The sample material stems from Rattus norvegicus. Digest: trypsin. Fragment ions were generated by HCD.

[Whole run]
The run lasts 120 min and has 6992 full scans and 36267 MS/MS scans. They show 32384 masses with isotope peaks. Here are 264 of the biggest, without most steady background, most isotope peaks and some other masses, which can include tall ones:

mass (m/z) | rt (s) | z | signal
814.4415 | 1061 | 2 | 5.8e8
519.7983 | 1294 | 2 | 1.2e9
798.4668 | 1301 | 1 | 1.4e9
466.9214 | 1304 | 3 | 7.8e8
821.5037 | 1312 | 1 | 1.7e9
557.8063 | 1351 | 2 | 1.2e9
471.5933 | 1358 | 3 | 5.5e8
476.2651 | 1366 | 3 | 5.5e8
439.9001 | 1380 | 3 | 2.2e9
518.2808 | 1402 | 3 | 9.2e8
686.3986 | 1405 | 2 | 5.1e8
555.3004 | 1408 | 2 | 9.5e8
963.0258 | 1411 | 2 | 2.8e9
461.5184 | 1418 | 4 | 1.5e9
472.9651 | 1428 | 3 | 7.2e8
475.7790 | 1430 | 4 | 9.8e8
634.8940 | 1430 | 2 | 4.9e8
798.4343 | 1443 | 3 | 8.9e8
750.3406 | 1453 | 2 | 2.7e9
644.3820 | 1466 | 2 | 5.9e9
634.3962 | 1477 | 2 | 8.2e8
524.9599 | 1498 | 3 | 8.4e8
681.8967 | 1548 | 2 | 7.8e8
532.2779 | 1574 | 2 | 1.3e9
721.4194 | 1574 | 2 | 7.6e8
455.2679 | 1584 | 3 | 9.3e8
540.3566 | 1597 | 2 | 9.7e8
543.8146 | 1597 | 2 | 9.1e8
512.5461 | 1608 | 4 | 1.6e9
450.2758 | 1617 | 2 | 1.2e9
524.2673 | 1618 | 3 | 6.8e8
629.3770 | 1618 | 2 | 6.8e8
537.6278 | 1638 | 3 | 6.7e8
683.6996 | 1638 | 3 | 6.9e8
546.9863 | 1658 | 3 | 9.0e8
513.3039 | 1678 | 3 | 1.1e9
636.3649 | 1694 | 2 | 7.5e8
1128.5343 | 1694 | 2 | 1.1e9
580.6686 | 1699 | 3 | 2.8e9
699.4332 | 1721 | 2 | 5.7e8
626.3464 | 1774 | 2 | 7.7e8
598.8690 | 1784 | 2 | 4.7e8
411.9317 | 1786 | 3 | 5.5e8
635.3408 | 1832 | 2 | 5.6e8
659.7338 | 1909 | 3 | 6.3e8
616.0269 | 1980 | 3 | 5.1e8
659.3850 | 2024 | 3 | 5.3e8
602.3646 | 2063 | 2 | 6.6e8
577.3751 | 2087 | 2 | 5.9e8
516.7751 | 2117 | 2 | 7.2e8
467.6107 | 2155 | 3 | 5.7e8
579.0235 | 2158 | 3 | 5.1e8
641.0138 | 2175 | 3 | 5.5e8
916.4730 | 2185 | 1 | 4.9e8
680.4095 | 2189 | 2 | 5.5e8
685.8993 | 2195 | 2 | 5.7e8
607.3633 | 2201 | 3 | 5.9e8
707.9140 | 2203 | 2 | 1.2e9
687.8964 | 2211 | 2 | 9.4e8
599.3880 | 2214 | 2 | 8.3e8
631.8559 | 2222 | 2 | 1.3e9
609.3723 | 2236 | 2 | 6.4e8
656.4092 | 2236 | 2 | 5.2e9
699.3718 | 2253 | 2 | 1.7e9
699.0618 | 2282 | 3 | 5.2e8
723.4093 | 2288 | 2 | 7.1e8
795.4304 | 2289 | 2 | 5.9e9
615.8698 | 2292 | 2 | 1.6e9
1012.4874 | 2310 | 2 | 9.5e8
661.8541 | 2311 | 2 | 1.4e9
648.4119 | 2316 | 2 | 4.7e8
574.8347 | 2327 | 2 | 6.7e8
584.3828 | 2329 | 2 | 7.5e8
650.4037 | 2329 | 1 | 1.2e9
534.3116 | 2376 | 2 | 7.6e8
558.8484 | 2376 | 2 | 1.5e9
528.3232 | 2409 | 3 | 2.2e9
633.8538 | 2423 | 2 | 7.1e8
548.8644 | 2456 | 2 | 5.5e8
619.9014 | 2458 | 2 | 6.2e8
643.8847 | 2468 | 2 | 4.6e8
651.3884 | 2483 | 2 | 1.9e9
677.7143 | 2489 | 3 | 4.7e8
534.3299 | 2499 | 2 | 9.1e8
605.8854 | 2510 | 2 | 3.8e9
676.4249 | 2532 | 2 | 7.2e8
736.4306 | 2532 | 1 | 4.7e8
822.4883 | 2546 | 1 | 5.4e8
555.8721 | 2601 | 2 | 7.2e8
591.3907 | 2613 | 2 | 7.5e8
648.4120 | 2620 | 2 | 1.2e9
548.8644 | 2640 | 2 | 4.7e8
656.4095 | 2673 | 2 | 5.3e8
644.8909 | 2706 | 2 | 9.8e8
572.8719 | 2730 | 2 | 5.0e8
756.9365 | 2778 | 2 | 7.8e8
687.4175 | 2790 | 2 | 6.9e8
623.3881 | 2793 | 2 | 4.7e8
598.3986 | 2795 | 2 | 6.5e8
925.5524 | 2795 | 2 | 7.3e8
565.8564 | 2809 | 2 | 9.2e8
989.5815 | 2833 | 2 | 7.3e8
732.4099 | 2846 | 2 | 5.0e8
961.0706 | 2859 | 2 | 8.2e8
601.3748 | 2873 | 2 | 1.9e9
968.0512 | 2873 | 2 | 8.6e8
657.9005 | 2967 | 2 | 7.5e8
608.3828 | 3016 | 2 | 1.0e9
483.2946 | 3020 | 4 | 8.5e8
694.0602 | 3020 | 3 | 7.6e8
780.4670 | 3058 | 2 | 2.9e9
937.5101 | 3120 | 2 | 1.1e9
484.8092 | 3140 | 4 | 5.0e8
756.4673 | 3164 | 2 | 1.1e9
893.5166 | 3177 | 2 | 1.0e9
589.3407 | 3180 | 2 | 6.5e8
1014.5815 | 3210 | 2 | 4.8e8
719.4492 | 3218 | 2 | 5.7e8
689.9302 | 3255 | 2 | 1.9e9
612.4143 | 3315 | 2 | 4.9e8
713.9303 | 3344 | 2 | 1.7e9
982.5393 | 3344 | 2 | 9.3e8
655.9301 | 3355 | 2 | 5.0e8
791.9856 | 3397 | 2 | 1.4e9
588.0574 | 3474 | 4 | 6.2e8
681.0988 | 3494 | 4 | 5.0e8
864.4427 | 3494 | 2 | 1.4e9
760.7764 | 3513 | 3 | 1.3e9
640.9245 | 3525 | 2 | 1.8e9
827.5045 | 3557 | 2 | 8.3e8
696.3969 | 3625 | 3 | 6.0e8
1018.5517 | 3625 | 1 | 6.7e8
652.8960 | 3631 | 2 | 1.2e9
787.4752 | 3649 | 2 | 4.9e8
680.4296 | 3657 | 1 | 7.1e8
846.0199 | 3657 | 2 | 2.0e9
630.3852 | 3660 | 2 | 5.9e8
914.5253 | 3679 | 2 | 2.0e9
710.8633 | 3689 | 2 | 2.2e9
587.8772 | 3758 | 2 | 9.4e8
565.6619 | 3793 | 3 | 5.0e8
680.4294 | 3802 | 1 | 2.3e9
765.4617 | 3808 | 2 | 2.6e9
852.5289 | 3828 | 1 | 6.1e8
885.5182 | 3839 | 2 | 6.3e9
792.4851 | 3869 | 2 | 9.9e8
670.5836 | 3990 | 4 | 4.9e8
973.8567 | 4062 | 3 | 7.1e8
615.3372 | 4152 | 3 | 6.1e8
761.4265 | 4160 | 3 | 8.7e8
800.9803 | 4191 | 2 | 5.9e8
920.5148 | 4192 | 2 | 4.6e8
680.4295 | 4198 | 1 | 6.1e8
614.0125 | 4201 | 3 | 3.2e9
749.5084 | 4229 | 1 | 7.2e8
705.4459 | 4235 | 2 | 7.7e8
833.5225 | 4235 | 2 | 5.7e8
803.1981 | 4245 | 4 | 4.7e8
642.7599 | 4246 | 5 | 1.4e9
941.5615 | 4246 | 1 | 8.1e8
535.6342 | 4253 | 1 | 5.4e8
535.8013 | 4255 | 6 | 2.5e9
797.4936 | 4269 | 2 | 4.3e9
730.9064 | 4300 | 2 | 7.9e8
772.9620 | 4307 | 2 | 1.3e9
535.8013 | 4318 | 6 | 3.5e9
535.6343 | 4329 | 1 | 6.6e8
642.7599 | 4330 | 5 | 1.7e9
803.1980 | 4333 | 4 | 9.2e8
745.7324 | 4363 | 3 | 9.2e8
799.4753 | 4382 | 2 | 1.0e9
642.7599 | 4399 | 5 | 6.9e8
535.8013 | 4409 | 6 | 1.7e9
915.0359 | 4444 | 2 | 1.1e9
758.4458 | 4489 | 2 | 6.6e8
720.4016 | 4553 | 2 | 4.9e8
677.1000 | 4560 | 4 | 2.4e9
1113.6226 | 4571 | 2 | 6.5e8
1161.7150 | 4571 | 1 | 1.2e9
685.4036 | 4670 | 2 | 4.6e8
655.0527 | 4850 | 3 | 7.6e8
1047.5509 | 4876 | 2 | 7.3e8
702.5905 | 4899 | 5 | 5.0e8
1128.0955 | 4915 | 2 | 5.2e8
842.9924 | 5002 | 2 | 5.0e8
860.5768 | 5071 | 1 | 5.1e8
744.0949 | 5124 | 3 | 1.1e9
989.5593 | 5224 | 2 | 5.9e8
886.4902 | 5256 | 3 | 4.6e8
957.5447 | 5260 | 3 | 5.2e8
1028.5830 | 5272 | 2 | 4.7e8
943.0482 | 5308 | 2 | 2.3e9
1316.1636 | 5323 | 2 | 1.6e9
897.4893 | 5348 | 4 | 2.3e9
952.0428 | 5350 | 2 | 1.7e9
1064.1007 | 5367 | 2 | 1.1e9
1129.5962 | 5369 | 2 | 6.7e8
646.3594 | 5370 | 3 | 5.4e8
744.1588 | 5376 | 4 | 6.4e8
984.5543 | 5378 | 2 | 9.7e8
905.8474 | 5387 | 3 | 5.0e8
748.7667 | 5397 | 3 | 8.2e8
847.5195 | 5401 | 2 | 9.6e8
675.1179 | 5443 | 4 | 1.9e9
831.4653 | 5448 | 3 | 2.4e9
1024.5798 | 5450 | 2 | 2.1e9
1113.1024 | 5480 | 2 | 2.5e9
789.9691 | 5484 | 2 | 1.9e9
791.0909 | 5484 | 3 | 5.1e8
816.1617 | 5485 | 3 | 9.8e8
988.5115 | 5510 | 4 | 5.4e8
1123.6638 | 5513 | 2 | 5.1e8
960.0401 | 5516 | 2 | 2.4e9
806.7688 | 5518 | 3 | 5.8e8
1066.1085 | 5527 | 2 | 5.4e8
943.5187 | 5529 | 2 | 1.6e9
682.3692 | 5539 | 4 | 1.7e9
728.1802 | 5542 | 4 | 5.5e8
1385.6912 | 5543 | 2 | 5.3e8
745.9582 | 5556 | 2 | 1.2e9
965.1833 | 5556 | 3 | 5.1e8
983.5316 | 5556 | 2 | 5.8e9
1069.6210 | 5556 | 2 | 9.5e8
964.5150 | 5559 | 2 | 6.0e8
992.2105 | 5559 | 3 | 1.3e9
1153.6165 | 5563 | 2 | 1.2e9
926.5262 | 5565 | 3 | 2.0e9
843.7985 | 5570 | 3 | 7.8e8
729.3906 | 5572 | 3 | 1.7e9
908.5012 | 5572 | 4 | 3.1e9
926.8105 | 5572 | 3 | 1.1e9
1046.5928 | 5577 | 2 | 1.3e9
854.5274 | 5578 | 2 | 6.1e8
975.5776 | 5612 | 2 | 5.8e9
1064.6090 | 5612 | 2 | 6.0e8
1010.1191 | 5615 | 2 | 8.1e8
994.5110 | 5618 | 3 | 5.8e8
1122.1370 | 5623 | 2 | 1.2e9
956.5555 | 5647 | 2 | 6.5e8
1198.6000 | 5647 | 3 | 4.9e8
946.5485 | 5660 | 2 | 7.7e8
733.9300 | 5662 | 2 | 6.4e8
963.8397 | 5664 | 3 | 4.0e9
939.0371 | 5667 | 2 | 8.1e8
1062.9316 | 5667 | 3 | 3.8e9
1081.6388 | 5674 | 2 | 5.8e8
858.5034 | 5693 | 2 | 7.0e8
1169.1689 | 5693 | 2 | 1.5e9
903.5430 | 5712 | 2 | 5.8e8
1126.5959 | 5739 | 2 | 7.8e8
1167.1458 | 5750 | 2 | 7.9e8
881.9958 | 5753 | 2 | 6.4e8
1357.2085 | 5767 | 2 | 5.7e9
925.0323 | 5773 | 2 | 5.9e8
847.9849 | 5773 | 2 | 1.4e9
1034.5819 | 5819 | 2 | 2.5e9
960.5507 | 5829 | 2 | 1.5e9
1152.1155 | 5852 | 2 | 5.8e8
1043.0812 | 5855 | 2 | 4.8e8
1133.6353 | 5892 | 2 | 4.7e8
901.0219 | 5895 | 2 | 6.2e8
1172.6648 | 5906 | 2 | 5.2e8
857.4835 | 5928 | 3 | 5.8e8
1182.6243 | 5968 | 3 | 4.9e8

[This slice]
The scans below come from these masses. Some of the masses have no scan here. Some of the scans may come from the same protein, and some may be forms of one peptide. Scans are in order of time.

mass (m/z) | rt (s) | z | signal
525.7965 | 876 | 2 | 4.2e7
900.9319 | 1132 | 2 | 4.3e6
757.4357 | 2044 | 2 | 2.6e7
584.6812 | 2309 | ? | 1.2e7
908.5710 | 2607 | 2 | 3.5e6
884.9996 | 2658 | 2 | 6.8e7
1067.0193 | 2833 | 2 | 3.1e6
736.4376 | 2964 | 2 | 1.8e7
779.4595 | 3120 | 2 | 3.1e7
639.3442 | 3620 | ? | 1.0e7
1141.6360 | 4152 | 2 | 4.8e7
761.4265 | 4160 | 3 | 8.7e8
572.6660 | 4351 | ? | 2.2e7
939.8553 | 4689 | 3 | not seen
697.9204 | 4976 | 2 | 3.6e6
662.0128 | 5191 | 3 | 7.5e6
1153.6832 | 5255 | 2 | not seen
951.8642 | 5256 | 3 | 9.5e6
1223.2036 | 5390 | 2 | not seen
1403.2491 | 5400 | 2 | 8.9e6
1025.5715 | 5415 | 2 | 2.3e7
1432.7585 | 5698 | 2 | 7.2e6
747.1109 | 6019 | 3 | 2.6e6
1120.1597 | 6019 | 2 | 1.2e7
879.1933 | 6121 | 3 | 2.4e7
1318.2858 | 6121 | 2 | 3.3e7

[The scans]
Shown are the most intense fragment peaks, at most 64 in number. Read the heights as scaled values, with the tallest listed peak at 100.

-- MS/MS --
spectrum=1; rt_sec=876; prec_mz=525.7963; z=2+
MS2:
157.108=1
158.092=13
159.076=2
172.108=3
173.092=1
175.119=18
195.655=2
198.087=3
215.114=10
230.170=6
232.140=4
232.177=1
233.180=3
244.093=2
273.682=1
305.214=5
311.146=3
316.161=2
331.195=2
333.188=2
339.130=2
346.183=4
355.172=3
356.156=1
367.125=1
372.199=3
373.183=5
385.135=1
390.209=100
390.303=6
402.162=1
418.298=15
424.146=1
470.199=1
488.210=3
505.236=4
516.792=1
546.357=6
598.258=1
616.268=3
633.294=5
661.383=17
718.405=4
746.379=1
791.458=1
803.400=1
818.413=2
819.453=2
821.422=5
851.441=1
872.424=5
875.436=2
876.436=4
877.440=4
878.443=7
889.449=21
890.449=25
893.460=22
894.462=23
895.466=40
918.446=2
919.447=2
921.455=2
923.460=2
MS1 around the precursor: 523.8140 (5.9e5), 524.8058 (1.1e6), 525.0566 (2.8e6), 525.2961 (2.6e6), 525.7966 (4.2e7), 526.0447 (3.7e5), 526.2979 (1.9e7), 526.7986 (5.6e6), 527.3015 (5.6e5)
Putative peptide: (+304.21)-IQDGTGR - very high
Fragment assignments:
  157.108 y1-H2O
  158.092 y1-NH3
  159.076 internal-GT
  175.119 y1
  215.114 y2-NH3
  232.140 y2
  244.093 internal-QD
  305.214 intact tag
  316.161 y3-NH3
  333.188 y3
  372.199 y4-H2O
  373.183 y4-NH3
  390.209 y4
  390.303 a1
  402.162 internal-QDGT
  418.298 b1
  488.210 y5-NH3
  505.236 y5
  516.792 prec-H2O++
  546.357 b2
  616.268 y6-NH3
  633.294 y6
  661.383 b3
  718.405 b4
  791.458 a5
  819.453 b5

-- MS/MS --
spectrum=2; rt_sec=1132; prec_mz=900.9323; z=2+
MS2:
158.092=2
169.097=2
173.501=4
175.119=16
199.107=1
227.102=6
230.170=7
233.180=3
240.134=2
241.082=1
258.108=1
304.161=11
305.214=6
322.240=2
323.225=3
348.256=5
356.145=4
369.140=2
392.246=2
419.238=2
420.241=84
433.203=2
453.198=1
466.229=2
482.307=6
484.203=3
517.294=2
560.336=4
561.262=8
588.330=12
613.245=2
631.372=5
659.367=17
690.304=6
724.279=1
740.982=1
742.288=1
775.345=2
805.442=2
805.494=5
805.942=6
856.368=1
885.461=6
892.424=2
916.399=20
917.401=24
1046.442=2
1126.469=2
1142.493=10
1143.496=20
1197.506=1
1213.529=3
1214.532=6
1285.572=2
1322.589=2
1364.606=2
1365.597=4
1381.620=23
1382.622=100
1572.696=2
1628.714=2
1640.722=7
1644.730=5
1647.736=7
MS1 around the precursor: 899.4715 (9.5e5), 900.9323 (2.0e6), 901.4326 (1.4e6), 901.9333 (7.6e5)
Putative peptide: (+304.21)-DPAAPEPEEQEER - very high
Fragment assignments:
  158.092 y1-NH3
  169.097 internal-PA
  175.119 y1
  199.107 internal-PE-CO
  227.102 internal-PE
  240.134 internal-PAA
  258.108 internal-EQ
  304.161 y2
  305.214 intact tag
  356.145 internal-EPE
  392.246 a1
  420.241 b1
  433.203 y3
  453.198 internal-PEPE
  466.229 internal-PAAPE
  484.203 internal-PEEQ
  517.294 b2
  560.336 a3
  561.262 y4
  588.330 b3
  613.245 internal-PEEQE
  631.372 a4
  659.367 b4
  690.304 y5
  742.288 internal-PEEQEE
  885.461 b6
  892.424 prec-NH3++
  916.399 y7
  1142.493 y9
  1213.529 y10
  1364.606 y12-NH3
  1381.620 y12

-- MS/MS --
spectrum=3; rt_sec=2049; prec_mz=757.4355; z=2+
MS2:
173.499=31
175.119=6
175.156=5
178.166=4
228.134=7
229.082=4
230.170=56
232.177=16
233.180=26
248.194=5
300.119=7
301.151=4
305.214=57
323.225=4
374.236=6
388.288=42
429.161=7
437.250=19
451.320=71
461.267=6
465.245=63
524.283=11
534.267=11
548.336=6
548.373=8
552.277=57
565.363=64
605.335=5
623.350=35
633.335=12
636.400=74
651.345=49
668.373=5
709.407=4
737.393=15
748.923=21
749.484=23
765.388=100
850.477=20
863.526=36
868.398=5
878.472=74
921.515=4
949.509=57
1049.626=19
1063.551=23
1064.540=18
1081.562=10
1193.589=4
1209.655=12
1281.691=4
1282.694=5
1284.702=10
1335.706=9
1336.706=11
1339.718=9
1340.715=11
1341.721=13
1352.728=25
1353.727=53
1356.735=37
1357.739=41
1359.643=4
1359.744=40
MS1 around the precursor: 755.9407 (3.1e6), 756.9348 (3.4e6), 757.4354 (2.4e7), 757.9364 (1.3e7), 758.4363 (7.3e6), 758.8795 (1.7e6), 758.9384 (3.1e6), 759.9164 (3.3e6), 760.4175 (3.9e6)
Putative peptide: (+304.21)-C(+57.02)SVNLANK(+304.21) - very high
Fragment assignments:
  228.134 internal-NL
  301.151 internal-SVN
  305.214 intact tag
  437.250 a1
  451.320 y1
  465.245 b1
  524.283 a2
  534.267 b2-H2O
  548.336 y2-NH3
  552.277 b2
  565.363 y2
  623.350 a3
  633.335 b3-H2O
  636.400 y3
  651.345 b3
  737.393 a4
  748.923 prec-NH3++
  749.484 y4
  765.388 b4
  850.477 a5
  863.526 y5
  878.472 b5
  921.515 a6
  949.509 b6
  1049.626 y7
  1063.551 b7

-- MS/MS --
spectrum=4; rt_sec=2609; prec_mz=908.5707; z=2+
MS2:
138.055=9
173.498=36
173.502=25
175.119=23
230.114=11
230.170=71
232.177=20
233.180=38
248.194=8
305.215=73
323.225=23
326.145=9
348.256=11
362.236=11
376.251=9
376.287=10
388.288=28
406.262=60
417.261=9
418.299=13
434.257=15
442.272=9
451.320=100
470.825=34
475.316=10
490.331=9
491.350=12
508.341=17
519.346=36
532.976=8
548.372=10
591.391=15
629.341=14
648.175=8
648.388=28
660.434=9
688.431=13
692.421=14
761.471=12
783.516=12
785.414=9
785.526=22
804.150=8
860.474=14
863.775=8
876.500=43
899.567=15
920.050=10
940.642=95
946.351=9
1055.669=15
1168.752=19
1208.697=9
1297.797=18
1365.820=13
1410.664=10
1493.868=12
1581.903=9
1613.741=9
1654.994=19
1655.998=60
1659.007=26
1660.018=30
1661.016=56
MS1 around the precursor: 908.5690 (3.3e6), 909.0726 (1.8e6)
Putative peptide: (+304.21)-TIELDGK(+304.21)K(+304.21) - very high
Fragment assignments:
  305.215 intact tag
  406.262 b1
  451.320 y1
  491.350 a2
  519.346 b2
  648.388 b3
  761.471 b4
  876.500 b5
  899.567 prec-H2O++
  940.642 y3
  1055.669 y4
  1168.752 y5
  1297.797 y6
  1365.820 b7

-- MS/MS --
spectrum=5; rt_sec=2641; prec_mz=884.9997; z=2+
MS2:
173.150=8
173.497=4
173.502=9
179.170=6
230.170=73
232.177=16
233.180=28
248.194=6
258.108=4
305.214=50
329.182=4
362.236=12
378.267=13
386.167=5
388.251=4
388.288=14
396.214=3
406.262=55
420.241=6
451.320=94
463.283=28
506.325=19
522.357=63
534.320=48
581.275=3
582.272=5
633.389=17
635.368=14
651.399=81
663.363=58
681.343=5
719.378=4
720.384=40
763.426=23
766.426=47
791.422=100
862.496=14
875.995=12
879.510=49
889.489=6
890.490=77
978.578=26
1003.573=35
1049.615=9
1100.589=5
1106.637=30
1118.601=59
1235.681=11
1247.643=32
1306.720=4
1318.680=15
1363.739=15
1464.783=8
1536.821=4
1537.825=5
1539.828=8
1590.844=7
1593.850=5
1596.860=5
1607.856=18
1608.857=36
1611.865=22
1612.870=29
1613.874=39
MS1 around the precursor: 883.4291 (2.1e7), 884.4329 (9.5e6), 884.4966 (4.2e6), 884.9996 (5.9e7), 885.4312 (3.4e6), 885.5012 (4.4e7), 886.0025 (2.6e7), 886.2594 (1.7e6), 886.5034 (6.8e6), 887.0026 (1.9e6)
Putative peptide: (+304.21)-TGAEGAVLDEAK(+304.21) - very high
Fragment assignments:
  258.108 internal-GAE
  305.214 intact tag
  378.267 a1
  406.262 b1
  451.320 y1
  463.283 b2
  506.325 a3
  522.357 y2
  534.320 b3
  633.389 y3-H2O
  635.368 a4
  651.399 y3
  663.363 b4
  720.384 b5
  763.426 a6
  766.426 y4
  791.422 b6
  862.496 a7
  875.995 prec-H2O++
  879.510 y5
  890.490 b7
  978.578 y6
  1003.573 b8
  1049.615 y7
  1100.589 b9-H2O
  1106.637 y8
  1118.601 b9
  1235.681 y9
  1247.643 b10
  1306.720 y10
  1318.680 b11
  1363.739 y11

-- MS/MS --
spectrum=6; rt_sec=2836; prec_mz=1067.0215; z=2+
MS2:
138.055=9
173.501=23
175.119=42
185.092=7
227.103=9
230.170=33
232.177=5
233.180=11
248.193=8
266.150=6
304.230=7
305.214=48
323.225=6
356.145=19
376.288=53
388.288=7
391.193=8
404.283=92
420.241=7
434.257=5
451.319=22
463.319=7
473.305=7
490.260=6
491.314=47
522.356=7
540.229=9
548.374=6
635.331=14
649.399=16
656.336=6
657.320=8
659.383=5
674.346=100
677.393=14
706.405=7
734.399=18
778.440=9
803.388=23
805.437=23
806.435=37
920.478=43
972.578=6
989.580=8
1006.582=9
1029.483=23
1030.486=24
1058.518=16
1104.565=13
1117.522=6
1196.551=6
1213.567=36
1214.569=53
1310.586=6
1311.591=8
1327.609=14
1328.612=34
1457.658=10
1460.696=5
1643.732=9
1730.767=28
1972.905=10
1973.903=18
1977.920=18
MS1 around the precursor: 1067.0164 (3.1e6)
Putative peptide: (+304.21)-VSWENPSPEEPSVSER - very high
Fragment assignments:
  175.119 y1
  185.092 internal-PS
  227.103 internal-PE
  305.214 intact tag
  356.145 internal-PEE
  376.288 a1
  391.193 y3
  404.283 b1
  463.319 a2
  473.305 b2-H2O
  490.260 y4
  491.314 b2
  540.229 internal-PSPEE
  649.399 a3
  656.336 y6-H2O
  657.320 y6-NH3
  659.383 b3-H2O
  674.346 y6
  677.393 b3
  778.440 a4
  803.388 y7
  806.435 b4
  920.478 b5
  1029.483 y9
  1030.486 y9 M+1
  1058.518 prec-NH3++
  1104.565 b7
  1196.551 y11-NH3
  1213.567 y11
  1214.569 y11 M+1
  1310.586 y12-NH3
  1311.591 y12-NH3 M+1
  1327.609 y12

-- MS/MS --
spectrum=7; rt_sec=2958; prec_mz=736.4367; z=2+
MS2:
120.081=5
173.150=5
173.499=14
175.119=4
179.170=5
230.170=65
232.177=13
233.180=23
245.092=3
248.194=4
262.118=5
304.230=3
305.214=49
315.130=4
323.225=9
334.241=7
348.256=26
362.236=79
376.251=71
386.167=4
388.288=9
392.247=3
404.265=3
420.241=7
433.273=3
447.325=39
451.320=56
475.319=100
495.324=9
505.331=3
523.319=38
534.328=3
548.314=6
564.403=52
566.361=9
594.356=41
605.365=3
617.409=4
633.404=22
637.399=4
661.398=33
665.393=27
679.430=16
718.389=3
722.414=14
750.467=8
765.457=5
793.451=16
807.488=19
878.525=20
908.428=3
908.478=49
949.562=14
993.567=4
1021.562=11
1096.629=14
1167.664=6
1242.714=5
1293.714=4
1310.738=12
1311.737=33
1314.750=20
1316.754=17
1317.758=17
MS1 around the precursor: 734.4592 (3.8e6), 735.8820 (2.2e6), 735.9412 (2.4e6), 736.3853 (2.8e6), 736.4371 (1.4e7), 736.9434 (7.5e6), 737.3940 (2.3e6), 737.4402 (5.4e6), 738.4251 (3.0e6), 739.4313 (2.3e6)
Putative peptide: (+304.21)-AFAAGADIK(+304.21) - high
Fragment assignments:
  120.081 imm F
  305.214 intact tag
  315.130 internal-AGAD
  348.256 a1
  376.251 b1
  451.320 y1
  495.324 a2
  523.319 b2
  564.403 y2
  566.361 a3
  594.356 b3
  637.399 a4
  665.393 b4
  679.430 y3
  722.414 b5
  750.467 y4
  765.457 a6
  793.451 b6
  807.488 y5
  878.525 y6
  908.478 b7
  949.562 y7
  993.567 a8
  1021.562 b8
  1096.629 y8

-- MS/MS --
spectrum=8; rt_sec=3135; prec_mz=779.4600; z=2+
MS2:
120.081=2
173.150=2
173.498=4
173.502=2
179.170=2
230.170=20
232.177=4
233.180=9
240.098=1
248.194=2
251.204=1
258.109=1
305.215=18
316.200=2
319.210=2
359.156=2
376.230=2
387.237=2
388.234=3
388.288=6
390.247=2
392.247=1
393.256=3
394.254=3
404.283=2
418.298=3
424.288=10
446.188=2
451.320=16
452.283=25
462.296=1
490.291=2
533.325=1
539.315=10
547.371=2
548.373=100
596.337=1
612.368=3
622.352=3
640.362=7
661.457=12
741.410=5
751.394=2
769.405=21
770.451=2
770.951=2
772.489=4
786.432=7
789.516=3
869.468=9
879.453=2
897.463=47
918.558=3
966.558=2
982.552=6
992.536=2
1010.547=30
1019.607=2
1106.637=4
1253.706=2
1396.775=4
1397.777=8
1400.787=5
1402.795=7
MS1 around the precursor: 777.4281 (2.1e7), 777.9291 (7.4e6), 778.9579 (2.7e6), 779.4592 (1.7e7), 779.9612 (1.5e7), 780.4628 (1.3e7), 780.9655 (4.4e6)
Putative peptide: (+304.21)-FSTEQLPK(+304.21) - very high
Fragment assignments:
  120.081 imm F
  240.098 internal-EQ-H2O
  258.109 internal-EQ
  305.215 intact tag
  359.156 internal-TEQ
  424.288 a1
  446.188 internal-STEQ
  451.320 y1
  452.283 b1
  539.315 b2
  548.373 y2
  612.368 a3
  622.352 b3-H2O
  640.362 b3
  661.457 y3
  741.410 a4
  751.394 b4-H2O
  769.405 b4
  770.451 prec-H2O++
  770.951 prec-NH3++
  772.489 y4-NH3
  789.516 y4
  869.468 a5
  879.453 b5-H2O
  897.463 b5
  918.558 y5
  982.552 a6
  992.536 b6-H2O
  1010.547 b6
  1019.607 y6
  1106.637 y7

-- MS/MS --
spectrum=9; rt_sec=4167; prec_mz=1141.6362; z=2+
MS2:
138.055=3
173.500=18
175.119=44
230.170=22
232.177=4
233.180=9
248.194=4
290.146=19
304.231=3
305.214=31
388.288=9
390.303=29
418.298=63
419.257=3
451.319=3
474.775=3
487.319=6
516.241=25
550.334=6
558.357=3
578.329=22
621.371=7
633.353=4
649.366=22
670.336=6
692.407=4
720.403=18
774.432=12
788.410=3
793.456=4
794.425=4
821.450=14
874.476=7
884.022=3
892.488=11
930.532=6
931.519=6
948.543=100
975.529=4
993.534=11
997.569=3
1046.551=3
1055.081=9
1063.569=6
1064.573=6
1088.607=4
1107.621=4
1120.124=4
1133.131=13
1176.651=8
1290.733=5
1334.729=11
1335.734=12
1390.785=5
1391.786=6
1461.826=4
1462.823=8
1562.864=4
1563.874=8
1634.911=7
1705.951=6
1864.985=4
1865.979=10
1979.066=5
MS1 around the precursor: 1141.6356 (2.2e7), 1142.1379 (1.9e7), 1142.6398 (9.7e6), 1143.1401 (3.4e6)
Putative peptide: (+304.21)-LC(+57.02)AATATILDK(+304.21)PEDR - very high
Fragment assignments:
  175.119 y1
  290.146 y2
  305.214 intact tag
  390.303 a1
  418.298 b1
  516.241 y4
  550.334 a2
  578.329 b2
  621.371 a3
  649.366 b3
  692.407 a4
  720.403 b4
  774.432 internal-DK(+304.21)PE
  793.456 a5
  821.450 b5
  874.476 b6-H2O
  884.022 b11++
  892.488 b6
  930.532 y5-H2O
  931.519 y5-NH3
  948.543 y5
  975.529 b7-H2O
  993.534 b7
  1046.551 y6-NH3
  1063.569 y6
  1064.573 y6 M+1
  1088.607 b8-H2O
  1133.131 prec-NH3++
  1176.651 y7
  1334.729 b10
  1335.734 b10 M+1
  1390.785 y9
  1391.786 y9 M+1
  1461.826 y10
  1562.864 y11
  1864.985 y14
  1865.979 y14 M+1

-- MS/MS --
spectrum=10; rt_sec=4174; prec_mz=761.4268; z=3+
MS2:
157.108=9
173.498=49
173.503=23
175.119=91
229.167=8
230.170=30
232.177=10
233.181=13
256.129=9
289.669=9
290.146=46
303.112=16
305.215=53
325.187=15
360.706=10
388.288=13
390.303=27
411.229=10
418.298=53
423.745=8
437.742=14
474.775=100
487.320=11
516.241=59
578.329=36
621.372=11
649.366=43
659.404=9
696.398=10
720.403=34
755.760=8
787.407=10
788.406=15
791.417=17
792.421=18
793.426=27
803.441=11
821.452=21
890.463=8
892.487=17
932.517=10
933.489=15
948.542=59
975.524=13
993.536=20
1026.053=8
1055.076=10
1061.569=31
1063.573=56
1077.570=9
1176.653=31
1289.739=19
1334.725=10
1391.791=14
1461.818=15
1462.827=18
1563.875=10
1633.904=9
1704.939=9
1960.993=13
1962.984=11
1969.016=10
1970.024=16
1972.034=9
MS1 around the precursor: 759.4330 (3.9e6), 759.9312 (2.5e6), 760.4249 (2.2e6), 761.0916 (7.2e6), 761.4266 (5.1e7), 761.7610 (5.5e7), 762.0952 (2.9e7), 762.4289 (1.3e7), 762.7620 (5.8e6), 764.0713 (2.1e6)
Same neutral mass as scan 9, in a different charge state and at about the same time. The peaks in common include that scan's b10, y1, y2, y4, y5, y6, y7 and y10.
Putative peptide: (+304.21)-LC(+57.02)AATATILDK(+304.21)PEDR - very high
Fragment assignments:
  157.108 y1-H2O
  175.119 y1
  290.146 y2
  303.112 internal-C(+57.02)AA
  305.215 intact tag
  390.303 a1
  418.298 b1
  474.775 y5++
  516.241 y4
  578.329 b2
  621.372 a3
  649.366 b3
  659.404 internal-K(+304.21)PE
  720.403 b4
  803.441 b5-H2O
  821.452 b5
  892.487 b6
  948.542 y5
  975.524 b7-H2O
  993.536 b7
  1063.573 y6
  1176.653 y7
  1289.739 y8
  1334.725 b10
  1461.818 y10
  1462.827 y10 M+1
  1633.904 y12
  1704.939 y13

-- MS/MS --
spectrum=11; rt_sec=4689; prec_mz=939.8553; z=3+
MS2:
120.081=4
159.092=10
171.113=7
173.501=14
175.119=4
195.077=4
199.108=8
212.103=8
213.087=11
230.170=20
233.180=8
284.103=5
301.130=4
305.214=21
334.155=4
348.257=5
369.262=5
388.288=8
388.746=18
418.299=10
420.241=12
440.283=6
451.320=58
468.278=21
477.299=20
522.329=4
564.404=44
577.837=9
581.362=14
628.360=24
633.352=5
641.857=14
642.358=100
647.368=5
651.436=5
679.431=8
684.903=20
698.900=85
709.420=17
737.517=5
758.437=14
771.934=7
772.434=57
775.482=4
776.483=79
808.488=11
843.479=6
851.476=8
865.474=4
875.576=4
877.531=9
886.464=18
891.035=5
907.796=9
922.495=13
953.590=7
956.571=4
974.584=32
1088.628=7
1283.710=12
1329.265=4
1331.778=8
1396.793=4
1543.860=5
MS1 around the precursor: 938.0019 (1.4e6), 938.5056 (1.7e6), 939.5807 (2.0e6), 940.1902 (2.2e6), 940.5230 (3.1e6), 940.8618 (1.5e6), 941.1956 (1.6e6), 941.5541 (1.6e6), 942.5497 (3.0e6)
Putative peptide: (+304.21)-K(+304.21)TDNSEIFWNPTPDIK(+304.21) - very high
Fragment assignments:
  120.081 imm F
  159.092 imm W
  171.113 internal-PT-CO
  199.108 internal-PT
  212.103 internal-NP
  213.087 internal-PD
  301.130 internal-WN
  305.214 intact tag
  334.155 internal-FW
  369.262 b1++
  388.746 y4++
  451.320 y1
  477.299 b3++
  564.404 y2
  577.837 b5++
  633.352 b6-H2O++
  642.358 b6++
  679.431 y3
  698.900 b7++
  737.517 b1
  772.434 b8++
  776.483 y4
  865.474 b9++
  877.531 y5
  922.495 b10++
  953.590 b3
  956.571 y6-H2O
  974.584 y6
  1088.628 y7
  1283.710 b6
  1396.793 b7
  1543.860 b8

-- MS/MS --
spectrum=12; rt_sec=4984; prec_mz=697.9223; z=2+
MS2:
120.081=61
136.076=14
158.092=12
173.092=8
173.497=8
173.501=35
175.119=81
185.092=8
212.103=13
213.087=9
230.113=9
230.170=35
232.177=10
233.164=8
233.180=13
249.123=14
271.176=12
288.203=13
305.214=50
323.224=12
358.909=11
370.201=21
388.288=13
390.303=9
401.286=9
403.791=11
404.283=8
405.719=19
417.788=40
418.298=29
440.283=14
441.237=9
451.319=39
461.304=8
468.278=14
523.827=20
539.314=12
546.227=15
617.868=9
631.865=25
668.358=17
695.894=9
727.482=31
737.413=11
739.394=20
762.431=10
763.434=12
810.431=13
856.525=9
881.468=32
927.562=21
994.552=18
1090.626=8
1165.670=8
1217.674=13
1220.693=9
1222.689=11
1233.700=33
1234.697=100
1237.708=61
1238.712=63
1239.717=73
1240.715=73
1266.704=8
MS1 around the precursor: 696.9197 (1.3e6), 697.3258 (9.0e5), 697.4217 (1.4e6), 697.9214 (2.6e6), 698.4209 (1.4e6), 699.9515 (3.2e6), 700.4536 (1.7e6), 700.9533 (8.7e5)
Putative peptide: (+304.21)-YAEAAALLIR - very high
Fragment assignments:
  136.076 imm Y
  158.092 y1-NH3
  175.119 y1
  271.176 y2-NH3
  288.203 y2
  305.214 intact tag
  401.286 y3
  440.283 a1
  468.278 b1
  539.314 b2
  668.358 b3
  727.482 y7
  739.394 b4
  810.431 b5
  856.525 y8
  881.468 b6
  927.562 y9
  994.552 b7

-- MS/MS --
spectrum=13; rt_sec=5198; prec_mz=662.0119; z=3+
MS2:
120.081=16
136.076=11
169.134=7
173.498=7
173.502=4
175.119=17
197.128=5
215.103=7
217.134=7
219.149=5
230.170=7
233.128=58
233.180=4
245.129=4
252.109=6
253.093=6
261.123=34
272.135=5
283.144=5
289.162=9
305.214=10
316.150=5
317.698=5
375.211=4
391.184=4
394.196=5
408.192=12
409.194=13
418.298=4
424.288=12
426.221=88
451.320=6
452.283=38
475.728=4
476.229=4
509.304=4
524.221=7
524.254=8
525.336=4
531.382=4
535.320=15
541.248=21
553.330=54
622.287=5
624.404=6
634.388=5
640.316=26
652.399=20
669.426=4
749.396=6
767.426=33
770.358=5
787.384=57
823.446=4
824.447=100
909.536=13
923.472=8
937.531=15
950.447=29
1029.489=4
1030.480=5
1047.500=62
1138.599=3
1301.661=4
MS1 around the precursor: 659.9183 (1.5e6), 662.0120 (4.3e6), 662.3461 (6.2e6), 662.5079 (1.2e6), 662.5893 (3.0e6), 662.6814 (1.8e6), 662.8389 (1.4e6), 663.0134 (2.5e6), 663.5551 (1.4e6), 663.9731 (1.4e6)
Putative peptide: (+304.21)-FTVDGIPYFVDHNR - very high
Fragment assignments:
  120.081 imm F
  136.076 imm Y
  175.119 y1
  215.103 internal-VD
  233.128 internal-PY-CO
  252.109 internal-HN
  253.093 internal-DH
  261.123 internal-PY
  272.135 y2-NH3
  289.162 y2
  305.214 intact tag
  316.150 internal-TVD
  394.196 y6++
  408.192 internal-PYF
  409.194 y3-NH3
  424.288 a1
  426.221 y3
  452.283 b1
  475.728 y7++
  476.229 y7++ M+1
  524.221 y4-NH3
  524.254 y8++
  525.336 a2
  535.320 b2-H2O
  541.248 y4
  553.330 b2
  622.287 internal-PYFVD
  624.404 a3
  634.388 b3-H2O
  640.316 y5
  652.399 b3
  767.426 b4
  770.358 y6-NH3
  787.384 y6
  824.447 b5
  909.536 a6
  937.531 b6
  950.447 y7
  1029.489 y8-H2O
  1030.480 y8-NH3
  1047.500 y8

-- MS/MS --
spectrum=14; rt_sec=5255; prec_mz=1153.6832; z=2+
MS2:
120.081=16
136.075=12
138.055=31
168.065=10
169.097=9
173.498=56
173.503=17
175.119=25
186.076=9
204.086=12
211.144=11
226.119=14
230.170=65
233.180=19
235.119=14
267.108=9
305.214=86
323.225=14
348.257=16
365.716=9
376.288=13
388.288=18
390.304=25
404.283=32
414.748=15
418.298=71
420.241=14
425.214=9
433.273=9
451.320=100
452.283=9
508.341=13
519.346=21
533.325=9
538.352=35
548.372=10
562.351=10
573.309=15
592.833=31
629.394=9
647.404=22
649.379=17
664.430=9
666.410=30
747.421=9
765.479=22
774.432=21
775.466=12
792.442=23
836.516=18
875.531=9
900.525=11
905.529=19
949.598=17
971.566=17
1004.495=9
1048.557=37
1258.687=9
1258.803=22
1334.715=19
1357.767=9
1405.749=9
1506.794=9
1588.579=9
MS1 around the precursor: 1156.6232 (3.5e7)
Putative peptide: (+304.21)-ITQQGTDPLVLAVQSK(+304.21) - very high
Fragment assignments:
  305.214 intact tag
  390.304 a1
  418.298 b1
  451.320 y1
  519.346 b2
  538.352 y2
  629.394 b3-H2O
  647.404 b3
  649.379 y3-NH3
  666.410 y3
  765.479 y4
  775.466 b4
  836.516 y5
  949.598 y6
  1048.557 b7
  1258.687 b9
  1258.803 y9
  1357.767 b10

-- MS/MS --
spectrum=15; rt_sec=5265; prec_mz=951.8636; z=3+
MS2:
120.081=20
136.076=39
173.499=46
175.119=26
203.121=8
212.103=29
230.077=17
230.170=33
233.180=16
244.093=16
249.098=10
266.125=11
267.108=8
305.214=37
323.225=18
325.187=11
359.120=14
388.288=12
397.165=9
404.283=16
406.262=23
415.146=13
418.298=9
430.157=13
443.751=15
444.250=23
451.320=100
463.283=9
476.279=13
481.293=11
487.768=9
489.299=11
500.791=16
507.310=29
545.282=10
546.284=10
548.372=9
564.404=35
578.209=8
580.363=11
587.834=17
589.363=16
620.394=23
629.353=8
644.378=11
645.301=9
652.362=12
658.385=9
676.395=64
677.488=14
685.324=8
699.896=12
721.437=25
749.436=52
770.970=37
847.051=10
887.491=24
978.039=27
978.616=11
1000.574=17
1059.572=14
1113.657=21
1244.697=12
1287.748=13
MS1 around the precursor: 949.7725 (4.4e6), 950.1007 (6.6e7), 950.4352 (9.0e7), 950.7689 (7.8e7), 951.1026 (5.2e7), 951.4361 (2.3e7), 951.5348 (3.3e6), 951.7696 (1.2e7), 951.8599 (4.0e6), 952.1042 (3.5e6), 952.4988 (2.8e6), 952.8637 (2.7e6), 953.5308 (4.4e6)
Putative peptide: (+304.21)-GNLSPNLLMHQGPPDTAELIK(+304.21) - very high
Fragment assignments:
  305.214 intact tag
  325.187 internal-PNL
  397.165 internal-MHQ
  451.320 y1
  476.279 b2
  481.293 y6-NH3++
  564.404 y2
  589.363 b3
  644.378 y9++
  658.385 b4-H2O
  676.395 b4
  677.488 y3
  887.491 b6
  978.616 y6
  1000.574 b7
  1113.657 b8
  1244.697 b9
  1287.748 y9

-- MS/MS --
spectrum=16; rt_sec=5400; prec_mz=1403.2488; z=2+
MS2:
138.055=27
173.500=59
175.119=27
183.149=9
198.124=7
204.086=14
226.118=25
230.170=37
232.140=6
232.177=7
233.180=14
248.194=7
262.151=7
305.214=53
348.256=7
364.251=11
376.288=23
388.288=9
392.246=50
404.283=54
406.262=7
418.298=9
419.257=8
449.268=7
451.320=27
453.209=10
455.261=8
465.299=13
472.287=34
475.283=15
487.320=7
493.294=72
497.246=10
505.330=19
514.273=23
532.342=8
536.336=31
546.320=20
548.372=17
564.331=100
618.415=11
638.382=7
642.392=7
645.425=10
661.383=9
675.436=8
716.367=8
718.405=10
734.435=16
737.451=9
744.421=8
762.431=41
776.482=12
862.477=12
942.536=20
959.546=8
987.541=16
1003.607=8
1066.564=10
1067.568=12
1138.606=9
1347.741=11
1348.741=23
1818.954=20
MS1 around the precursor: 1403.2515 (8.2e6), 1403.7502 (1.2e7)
Putative peptide: (+304.21)-VTLGTLNLSSENSAGDLLTTPQNR - high
Fragment assignments:
  175.119 y1
  305.214 intact tag
  376.288 a1
  404.283 b1
  487.320 b2-H2O
  497.246 y4-NH3
  505.330 b2
  514.273 y4
  618.415 b3
  675.436 b4
  716.367 y6
  776.482 b5
  942.536 y8
  1003.607 b7

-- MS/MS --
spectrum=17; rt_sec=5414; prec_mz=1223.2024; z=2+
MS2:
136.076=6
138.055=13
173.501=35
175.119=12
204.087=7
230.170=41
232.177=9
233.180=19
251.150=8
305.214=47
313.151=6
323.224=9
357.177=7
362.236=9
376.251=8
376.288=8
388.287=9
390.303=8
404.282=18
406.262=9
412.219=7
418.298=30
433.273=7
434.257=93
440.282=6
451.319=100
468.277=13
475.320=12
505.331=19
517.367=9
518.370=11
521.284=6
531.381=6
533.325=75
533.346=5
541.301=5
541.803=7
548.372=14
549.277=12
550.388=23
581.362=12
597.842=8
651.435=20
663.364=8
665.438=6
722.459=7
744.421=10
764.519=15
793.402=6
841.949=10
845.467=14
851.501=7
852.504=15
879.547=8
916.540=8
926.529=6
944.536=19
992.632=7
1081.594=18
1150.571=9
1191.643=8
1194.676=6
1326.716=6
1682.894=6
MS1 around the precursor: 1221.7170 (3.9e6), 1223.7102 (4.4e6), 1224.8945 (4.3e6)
Putative peptide: (+304.21)-EVPNTVHLMQLDITVK(+304.21) - very high
Fragment assignments:
  251.150 internal-HL
  305.214 intact tag
  313.151 internal-PNT
  357.177 internal-QLD
  406.262 a1
  412.219 internal-VPNT
  434.257 b1
  451.319 y1
  505.331 a2
  533.325 b2
  549.277 internal-PNTVH
  550.388 y2
  597.842 b8++
  651.435 y3
  663.364 b9++
  744.421 b4
  764.519 y4
  845.467 b5
  851.501 y12++
  879.547 y5
  916.540 a6
  926.529 b6-H2O
  944.536 b6
  992.632 y6
  1081.594 b7
  1194.676 b8

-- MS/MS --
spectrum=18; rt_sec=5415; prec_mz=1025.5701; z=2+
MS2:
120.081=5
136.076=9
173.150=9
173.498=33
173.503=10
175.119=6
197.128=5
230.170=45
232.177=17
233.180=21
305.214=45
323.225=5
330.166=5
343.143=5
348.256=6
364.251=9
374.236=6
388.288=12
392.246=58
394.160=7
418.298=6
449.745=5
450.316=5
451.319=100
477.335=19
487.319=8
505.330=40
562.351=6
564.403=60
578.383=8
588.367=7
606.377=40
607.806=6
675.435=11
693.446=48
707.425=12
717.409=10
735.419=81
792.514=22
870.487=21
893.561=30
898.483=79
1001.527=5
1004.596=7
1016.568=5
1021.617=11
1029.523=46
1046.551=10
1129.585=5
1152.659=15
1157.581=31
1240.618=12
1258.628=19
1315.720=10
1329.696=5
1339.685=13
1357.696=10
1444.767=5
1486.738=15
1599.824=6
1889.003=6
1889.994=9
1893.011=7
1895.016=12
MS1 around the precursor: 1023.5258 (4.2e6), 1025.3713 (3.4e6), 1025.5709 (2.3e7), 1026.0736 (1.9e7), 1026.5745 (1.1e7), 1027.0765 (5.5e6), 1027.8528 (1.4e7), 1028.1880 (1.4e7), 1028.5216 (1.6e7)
Putative peptide: (+304.21)-SLTEYMQTVELK(+304.21) - very high
Fragment assignments:
  136.076 imm Y
  305.214 intact tag
  330.166 internal-TVE
  364.251 a1
  392.246 b1
  394.160 internal-TEY
  451.319 y1
  477.335 a2
  487.319 b2-H2O
  505.330 b2
  564.403 y2
  578.383 a3
  588.367 b3-H2O
  606.377 b3
  675.435 y3-H2O
  693.446 y3
  707.425 a4
  717.409 b4-H2O
  735.419 b4
  792.514 y4
  870.487 a5
  893.561 y5
  898.483 b5
  1001.527 a6
  1004.596 y6-NH3
  1016.568 prec-H2O++
  1021.617 y6
  1029.523 b6
  1129.585 a7
  1152.659 y7
  1157.581 b7
  1240.618 b8-H2O
  1258.628 b8
  1315.720 y8
  1329.696 a9
  1339.685 b9-H2O
  1357.696 b9
  1444.767 y9
  1486.738 b10
  1599.824 b11

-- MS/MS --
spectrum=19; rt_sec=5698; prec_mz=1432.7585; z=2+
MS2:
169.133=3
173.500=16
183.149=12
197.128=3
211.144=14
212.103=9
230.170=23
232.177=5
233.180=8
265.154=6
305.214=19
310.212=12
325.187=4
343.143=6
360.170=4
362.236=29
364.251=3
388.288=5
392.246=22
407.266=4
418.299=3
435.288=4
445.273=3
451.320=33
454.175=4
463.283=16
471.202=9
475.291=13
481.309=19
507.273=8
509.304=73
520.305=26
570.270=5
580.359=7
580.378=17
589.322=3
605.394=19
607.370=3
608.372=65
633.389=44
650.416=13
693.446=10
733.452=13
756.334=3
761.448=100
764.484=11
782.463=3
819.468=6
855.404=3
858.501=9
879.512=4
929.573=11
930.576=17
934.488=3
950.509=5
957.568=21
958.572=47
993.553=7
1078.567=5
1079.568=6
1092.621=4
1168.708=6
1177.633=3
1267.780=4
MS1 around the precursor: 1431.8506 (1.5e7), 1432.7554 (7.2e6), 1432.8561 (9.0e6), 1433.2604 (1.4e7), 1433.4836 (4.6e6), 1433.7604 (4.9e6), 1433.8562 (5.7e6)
Putative peptide: (+304.21)-GFVPNMQVEGVFYVNDALEK(+304.21) - very high
Fragment assignments:
  305.214 intact tag
  343.143 internal-PNM
  362.236 b1
  451.320 y1
  471.202 internal-PNMQ
  481.309 a2
  509.304 b2
  570.270 internal-PNMQV
  580.359 y2
  580.378 a3
  608.372 b3
  693.446 y3
  764.484 y4
  819.468 b5
  879.512 y5
  950.509 b6
  993.553 y6
  1078.567 b7
  1079.568 b7 M+1
  1092.621 y7
  1177.633 b8

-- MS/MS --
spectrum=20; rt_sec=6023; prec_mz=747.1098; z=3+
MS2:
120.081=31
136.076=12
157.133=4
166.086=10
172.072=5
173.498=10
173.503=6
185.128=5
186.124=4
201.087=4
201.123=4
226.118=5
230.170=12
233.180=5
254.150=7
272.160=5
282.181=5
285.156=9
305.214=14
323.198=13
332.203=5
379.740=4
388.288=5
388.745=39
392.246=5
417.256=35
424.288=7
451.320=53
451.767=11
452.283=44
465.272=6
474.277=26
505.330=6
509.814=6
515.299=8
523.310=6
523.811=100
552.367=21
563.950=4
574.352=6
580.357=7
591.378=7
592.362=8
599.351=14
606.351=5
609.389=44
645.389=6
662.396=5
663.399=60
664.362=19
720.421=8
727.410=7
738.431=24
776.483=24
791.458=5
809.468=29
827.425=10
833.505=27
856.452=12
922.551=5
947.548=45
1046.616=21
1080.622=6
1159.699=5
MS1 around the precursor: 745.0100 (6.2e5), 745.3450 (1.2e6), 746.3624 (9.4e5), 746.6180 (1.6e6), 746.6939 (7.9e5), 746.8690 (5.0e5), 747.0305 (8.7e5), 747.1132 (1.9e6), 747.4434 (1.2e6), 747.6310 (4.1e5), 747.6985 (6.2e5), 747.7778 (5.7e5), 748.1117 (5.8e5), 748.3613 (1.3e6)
Putative peptide: (+304.21)-SLSALGNVISALAEGTK(+304.21) - very high
Fragment assignments:
  157.133 internal-AL-CO
  172.072 internal-GN
  185.128 internal-AL
  201.087 internal-AE
  201.123 internal-LS
  254.150 internal-LSA-H2O
  272.160 internal-LSA
  285.156 internal-LGN
  305.214 intact tag
  392.246 b1
  451.320 y1
  505.330 b2
  552.367 y2
  574.352 b3-H2O
  591.378 y3-H2O
  592.362 b3
  609.389 y3
  645.389 b4-H2O
  663.399 b4
  720.421 y4-H2O
  738.431 y4
  776.483 b5
  791.458 y5-H2O
  809.468 y5
  833.505 b6
  922.551 y6
  947.548 b7
  1046.616 b8
  1080.622 y8
  1159.699 b9

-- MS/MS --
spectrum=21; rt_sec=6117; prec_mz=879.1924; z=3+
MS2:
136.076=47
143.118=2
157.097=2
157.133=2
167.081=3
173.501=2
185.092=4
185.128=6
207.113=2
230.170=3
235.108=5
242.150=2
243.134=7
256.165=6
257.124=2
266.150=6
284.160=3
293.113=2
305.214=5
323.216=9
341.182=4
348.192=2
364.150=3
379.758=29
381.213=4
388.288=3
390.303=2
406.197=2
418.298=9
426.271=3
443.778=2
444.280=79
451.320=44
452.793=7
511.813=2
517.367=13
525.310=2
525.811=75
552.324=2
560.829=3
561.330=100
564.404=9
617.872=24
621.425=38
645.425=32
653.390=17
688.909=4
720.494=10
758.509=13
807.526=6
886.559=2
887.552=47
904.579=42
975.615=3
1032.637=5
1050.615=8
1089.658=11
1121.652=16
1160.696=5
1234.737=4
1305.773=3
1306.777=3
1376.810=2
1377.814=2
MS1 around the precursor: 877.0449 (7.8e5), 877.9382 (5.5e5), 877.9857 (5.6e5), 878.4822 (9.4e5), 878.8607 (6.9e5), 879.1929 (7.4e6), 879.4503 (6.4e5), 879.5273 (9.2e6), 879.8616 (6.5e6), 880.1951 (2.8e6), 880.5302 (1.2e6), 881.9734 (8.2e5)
Putative peptide: (+304.21)-LVQIEYALAAVAGGAPSVGIK(+304.21) - very high
Fragment assignments:
  136.076 imm Y
  157.097 internal-VG
  157.133 internal-AL-CO
  167.081 internal-PS-H2O
  185.092 internal-PS
  185.128 internal-AL
  207.113 internal-YA-CO
  235.108 internal-YA
  242.150 internal-QI
  243.134 internal-IE
  256.165 internal-ALA
  257.124 internal-AGGA
  266.150 internal-PSV-H2O
  284.160 internal-PSV
  293.113 internal-EY
  305.214 intact tag
  341.182 internal-PSVG
  348.192 internal-YAL
  364.150 internal-EYA
  390.303 a1
  406.197 internal-IEY
  418.298 b1
  444.280 y6-NH3++
  451.320 y1
  452.793 y6++
  517.367 b2
  564.404 y2
  621.425 y3
  645.425 b3
  720.494 y4
  758.509 b4
  807.526 y5
  886.559 y6-H2O
  887.552 b5
  904.579 y6
  975.615 y7
  1032.637 y8
  1050.615 b6
  1089.658 y9
  1121.652 b7
  1160.696 y10
  1234.737 b8
  1305.773 b9
  1306.777 b9 M+1
  1376.810 b10
  1377.814 b10 M+1

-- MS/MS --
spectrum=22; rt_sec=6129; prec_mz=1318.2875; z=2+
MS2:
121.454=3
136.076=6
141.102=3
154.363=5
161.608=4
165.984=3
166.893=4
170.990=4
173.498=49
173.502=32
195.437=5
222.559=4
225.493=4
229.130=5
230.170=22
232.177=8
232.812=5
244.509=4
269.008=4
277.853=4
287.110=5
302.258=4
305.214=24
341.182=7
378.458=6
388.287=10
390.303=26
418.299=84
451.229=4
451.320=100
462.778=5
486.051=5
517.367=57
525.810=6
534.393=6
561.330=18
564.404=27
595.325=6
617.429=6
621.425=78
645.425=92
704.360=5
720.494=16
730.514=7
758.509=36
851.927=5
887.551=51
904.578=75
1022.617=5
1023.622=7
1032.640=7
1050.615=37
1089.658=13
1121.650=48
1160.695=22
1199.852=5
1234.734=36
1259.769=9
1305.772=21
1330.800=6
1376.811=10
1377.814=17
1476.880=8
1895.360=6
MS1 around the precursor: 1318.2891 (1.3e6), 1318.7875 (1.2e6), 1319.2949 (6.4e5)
Same neutral mass as scan 21, at another charge and at about the same time. Shared peaks include scan 21's y1, y2, y3, y4, y6, y8, y9 and y10.
Putative peptide: (+304.21)-LVQIEYALAAVAGGAPSVGIK(+304.21) - very high
Fragment assignments:
  136.076 imm Y
  305.214 intact tag
  341.182 internal-PSVG
  390.303 a1
  418.299 b1
  451.320 y1
  517.367 b2
  564.404 y2
  617.429 a3
  621.425 y3
  645.425 b3
  720.494 y4
  730.514 a4
  758.509 b4
  887.551 b5
  904.578 y6
  1022.617 a6
  1032.640 y8
  1050.615 b6
  1089.658 y9
  1121.650 b7
  1160.695 y10
  1234.734 b8
  1259.769 y11
  1305.772 b9
  1330.800 y12
  1376.811 b10

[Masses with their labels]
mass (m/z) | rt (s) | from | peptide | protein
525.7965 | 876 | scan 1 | (+304.21)-IQDGTGR | Necap1
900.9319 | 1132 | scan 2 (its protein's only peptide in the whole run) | (+304.21)-DPAAPEPEEQEER | Ube2e3 (rests on one peptide)
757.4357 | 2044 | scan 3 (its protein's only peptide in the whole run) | (+304.21)-C(+57.02)SVNLANK(+304.21) | Fhl1 (rests on one peptide)
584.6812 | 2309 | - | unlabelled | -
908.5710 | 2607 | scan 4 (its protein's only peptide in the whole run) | (+304.21)-TIELDGK(+304.21)K(+304.21) | Rab8b (rests on one peptide)
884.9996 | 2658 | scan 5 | (+304.21)-TGAEGAVLDEAK(+304.21) | Kif5c (or a close relative)
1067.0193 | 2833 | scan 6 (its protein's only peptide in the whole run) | (+304.21)-VSWENPSPEEPSVSER | Plekho2 (rests on one peptide)
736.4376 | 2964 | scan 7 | (+304.21)-AFAAGADIK(+304.21) | Echs1
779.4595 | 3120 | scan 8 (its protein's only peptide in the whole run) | (+304.21)-FSTEQLPK(+304.21) | Tfam (rests on one peptide)
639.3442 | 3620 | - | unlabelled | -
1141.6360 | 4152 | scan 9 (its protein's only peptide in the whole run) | (+304.21)-LC(+57.02)AATATILDK(+304.21)PEDR | Ddt (rests on one peptide)
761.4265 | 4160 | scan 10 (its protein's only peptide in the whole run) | (+304.21)-LC(+57.02)AATATILDK(+304.21)PEDR | Ddt (rests on one peptide)
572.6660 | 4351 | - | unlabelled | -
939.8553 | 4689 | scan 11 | (+304.21)-K(+304.21)TDNSEIFWNPTPDIK(+304.21) | Osbpl8
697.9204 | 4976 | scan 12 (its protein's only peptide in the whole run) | (+304.21)-YAEAAALLIR | Trappc8 (rests on one peptide)
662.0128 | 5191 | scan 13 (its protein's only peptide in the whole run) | (+304.21)-FTVDGIPYFVDHNR | Itch (rests on one peptide)
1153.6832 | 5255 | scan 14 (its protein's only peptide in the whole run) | (+304.21)-ITQQGTDPLVLAVQSK(+304.21) | Afap1 (rests on one peptide)
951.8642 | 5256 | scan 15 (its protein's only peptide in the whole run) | (+304.21)-GNLSPNLLMHQGPPDTAELIK(+304.21) | Kgd4 (rests on one peptide)
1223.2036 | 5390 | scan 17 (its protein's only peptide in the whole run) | (+304.21)-EVPNTVHLMQLDITVK(+304.21) | Ndufa6 (rests on one peptide)
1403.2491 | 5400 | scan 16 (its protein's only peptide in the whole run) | (+304.21)-VTLGTLNLSSENSAGDLLTTPQNR | Nacad (rests on one peptide)
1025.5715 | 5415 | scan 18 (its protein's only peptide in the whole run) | (+304.21)-SLTEYMQTVELK(+304.21) | Kif5a (rests on one peptide)
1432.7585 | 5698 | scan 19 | (+304.21)-GFVPNMQVEGVFYVNDALEK(+304.21) | Rtcb
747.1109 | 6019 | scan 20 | (+304.21)-SLSALGNVISALAEGTK(+304.21) | Kif5c (or a close relative)
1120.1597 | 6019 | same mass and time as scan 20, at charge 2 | (+304.21)-SLSALGNVISALAEGTK(+304.21) | Kif5c (or a close relative)
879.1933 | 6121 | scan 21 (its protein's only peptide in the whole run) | (+304.21)-LVQIEYALAAVAGGAPSVGIK(+304.21) | Psma2 (rests on one peptide)
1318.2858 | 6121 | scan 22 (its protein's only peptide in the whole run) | (+304.21)-LVQIEYALAAVAGGAPSVGIK(+304.21) | Psma2 (rests on one peptide)

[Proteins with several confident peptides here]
- Scans 5 and 20: 2 peptides of Kinesin heavy chain isoform 5C (Kif5c, P56536). These scans cover residues 242-253 and 258-274 of its 955 residues. Each could also come from a close relative.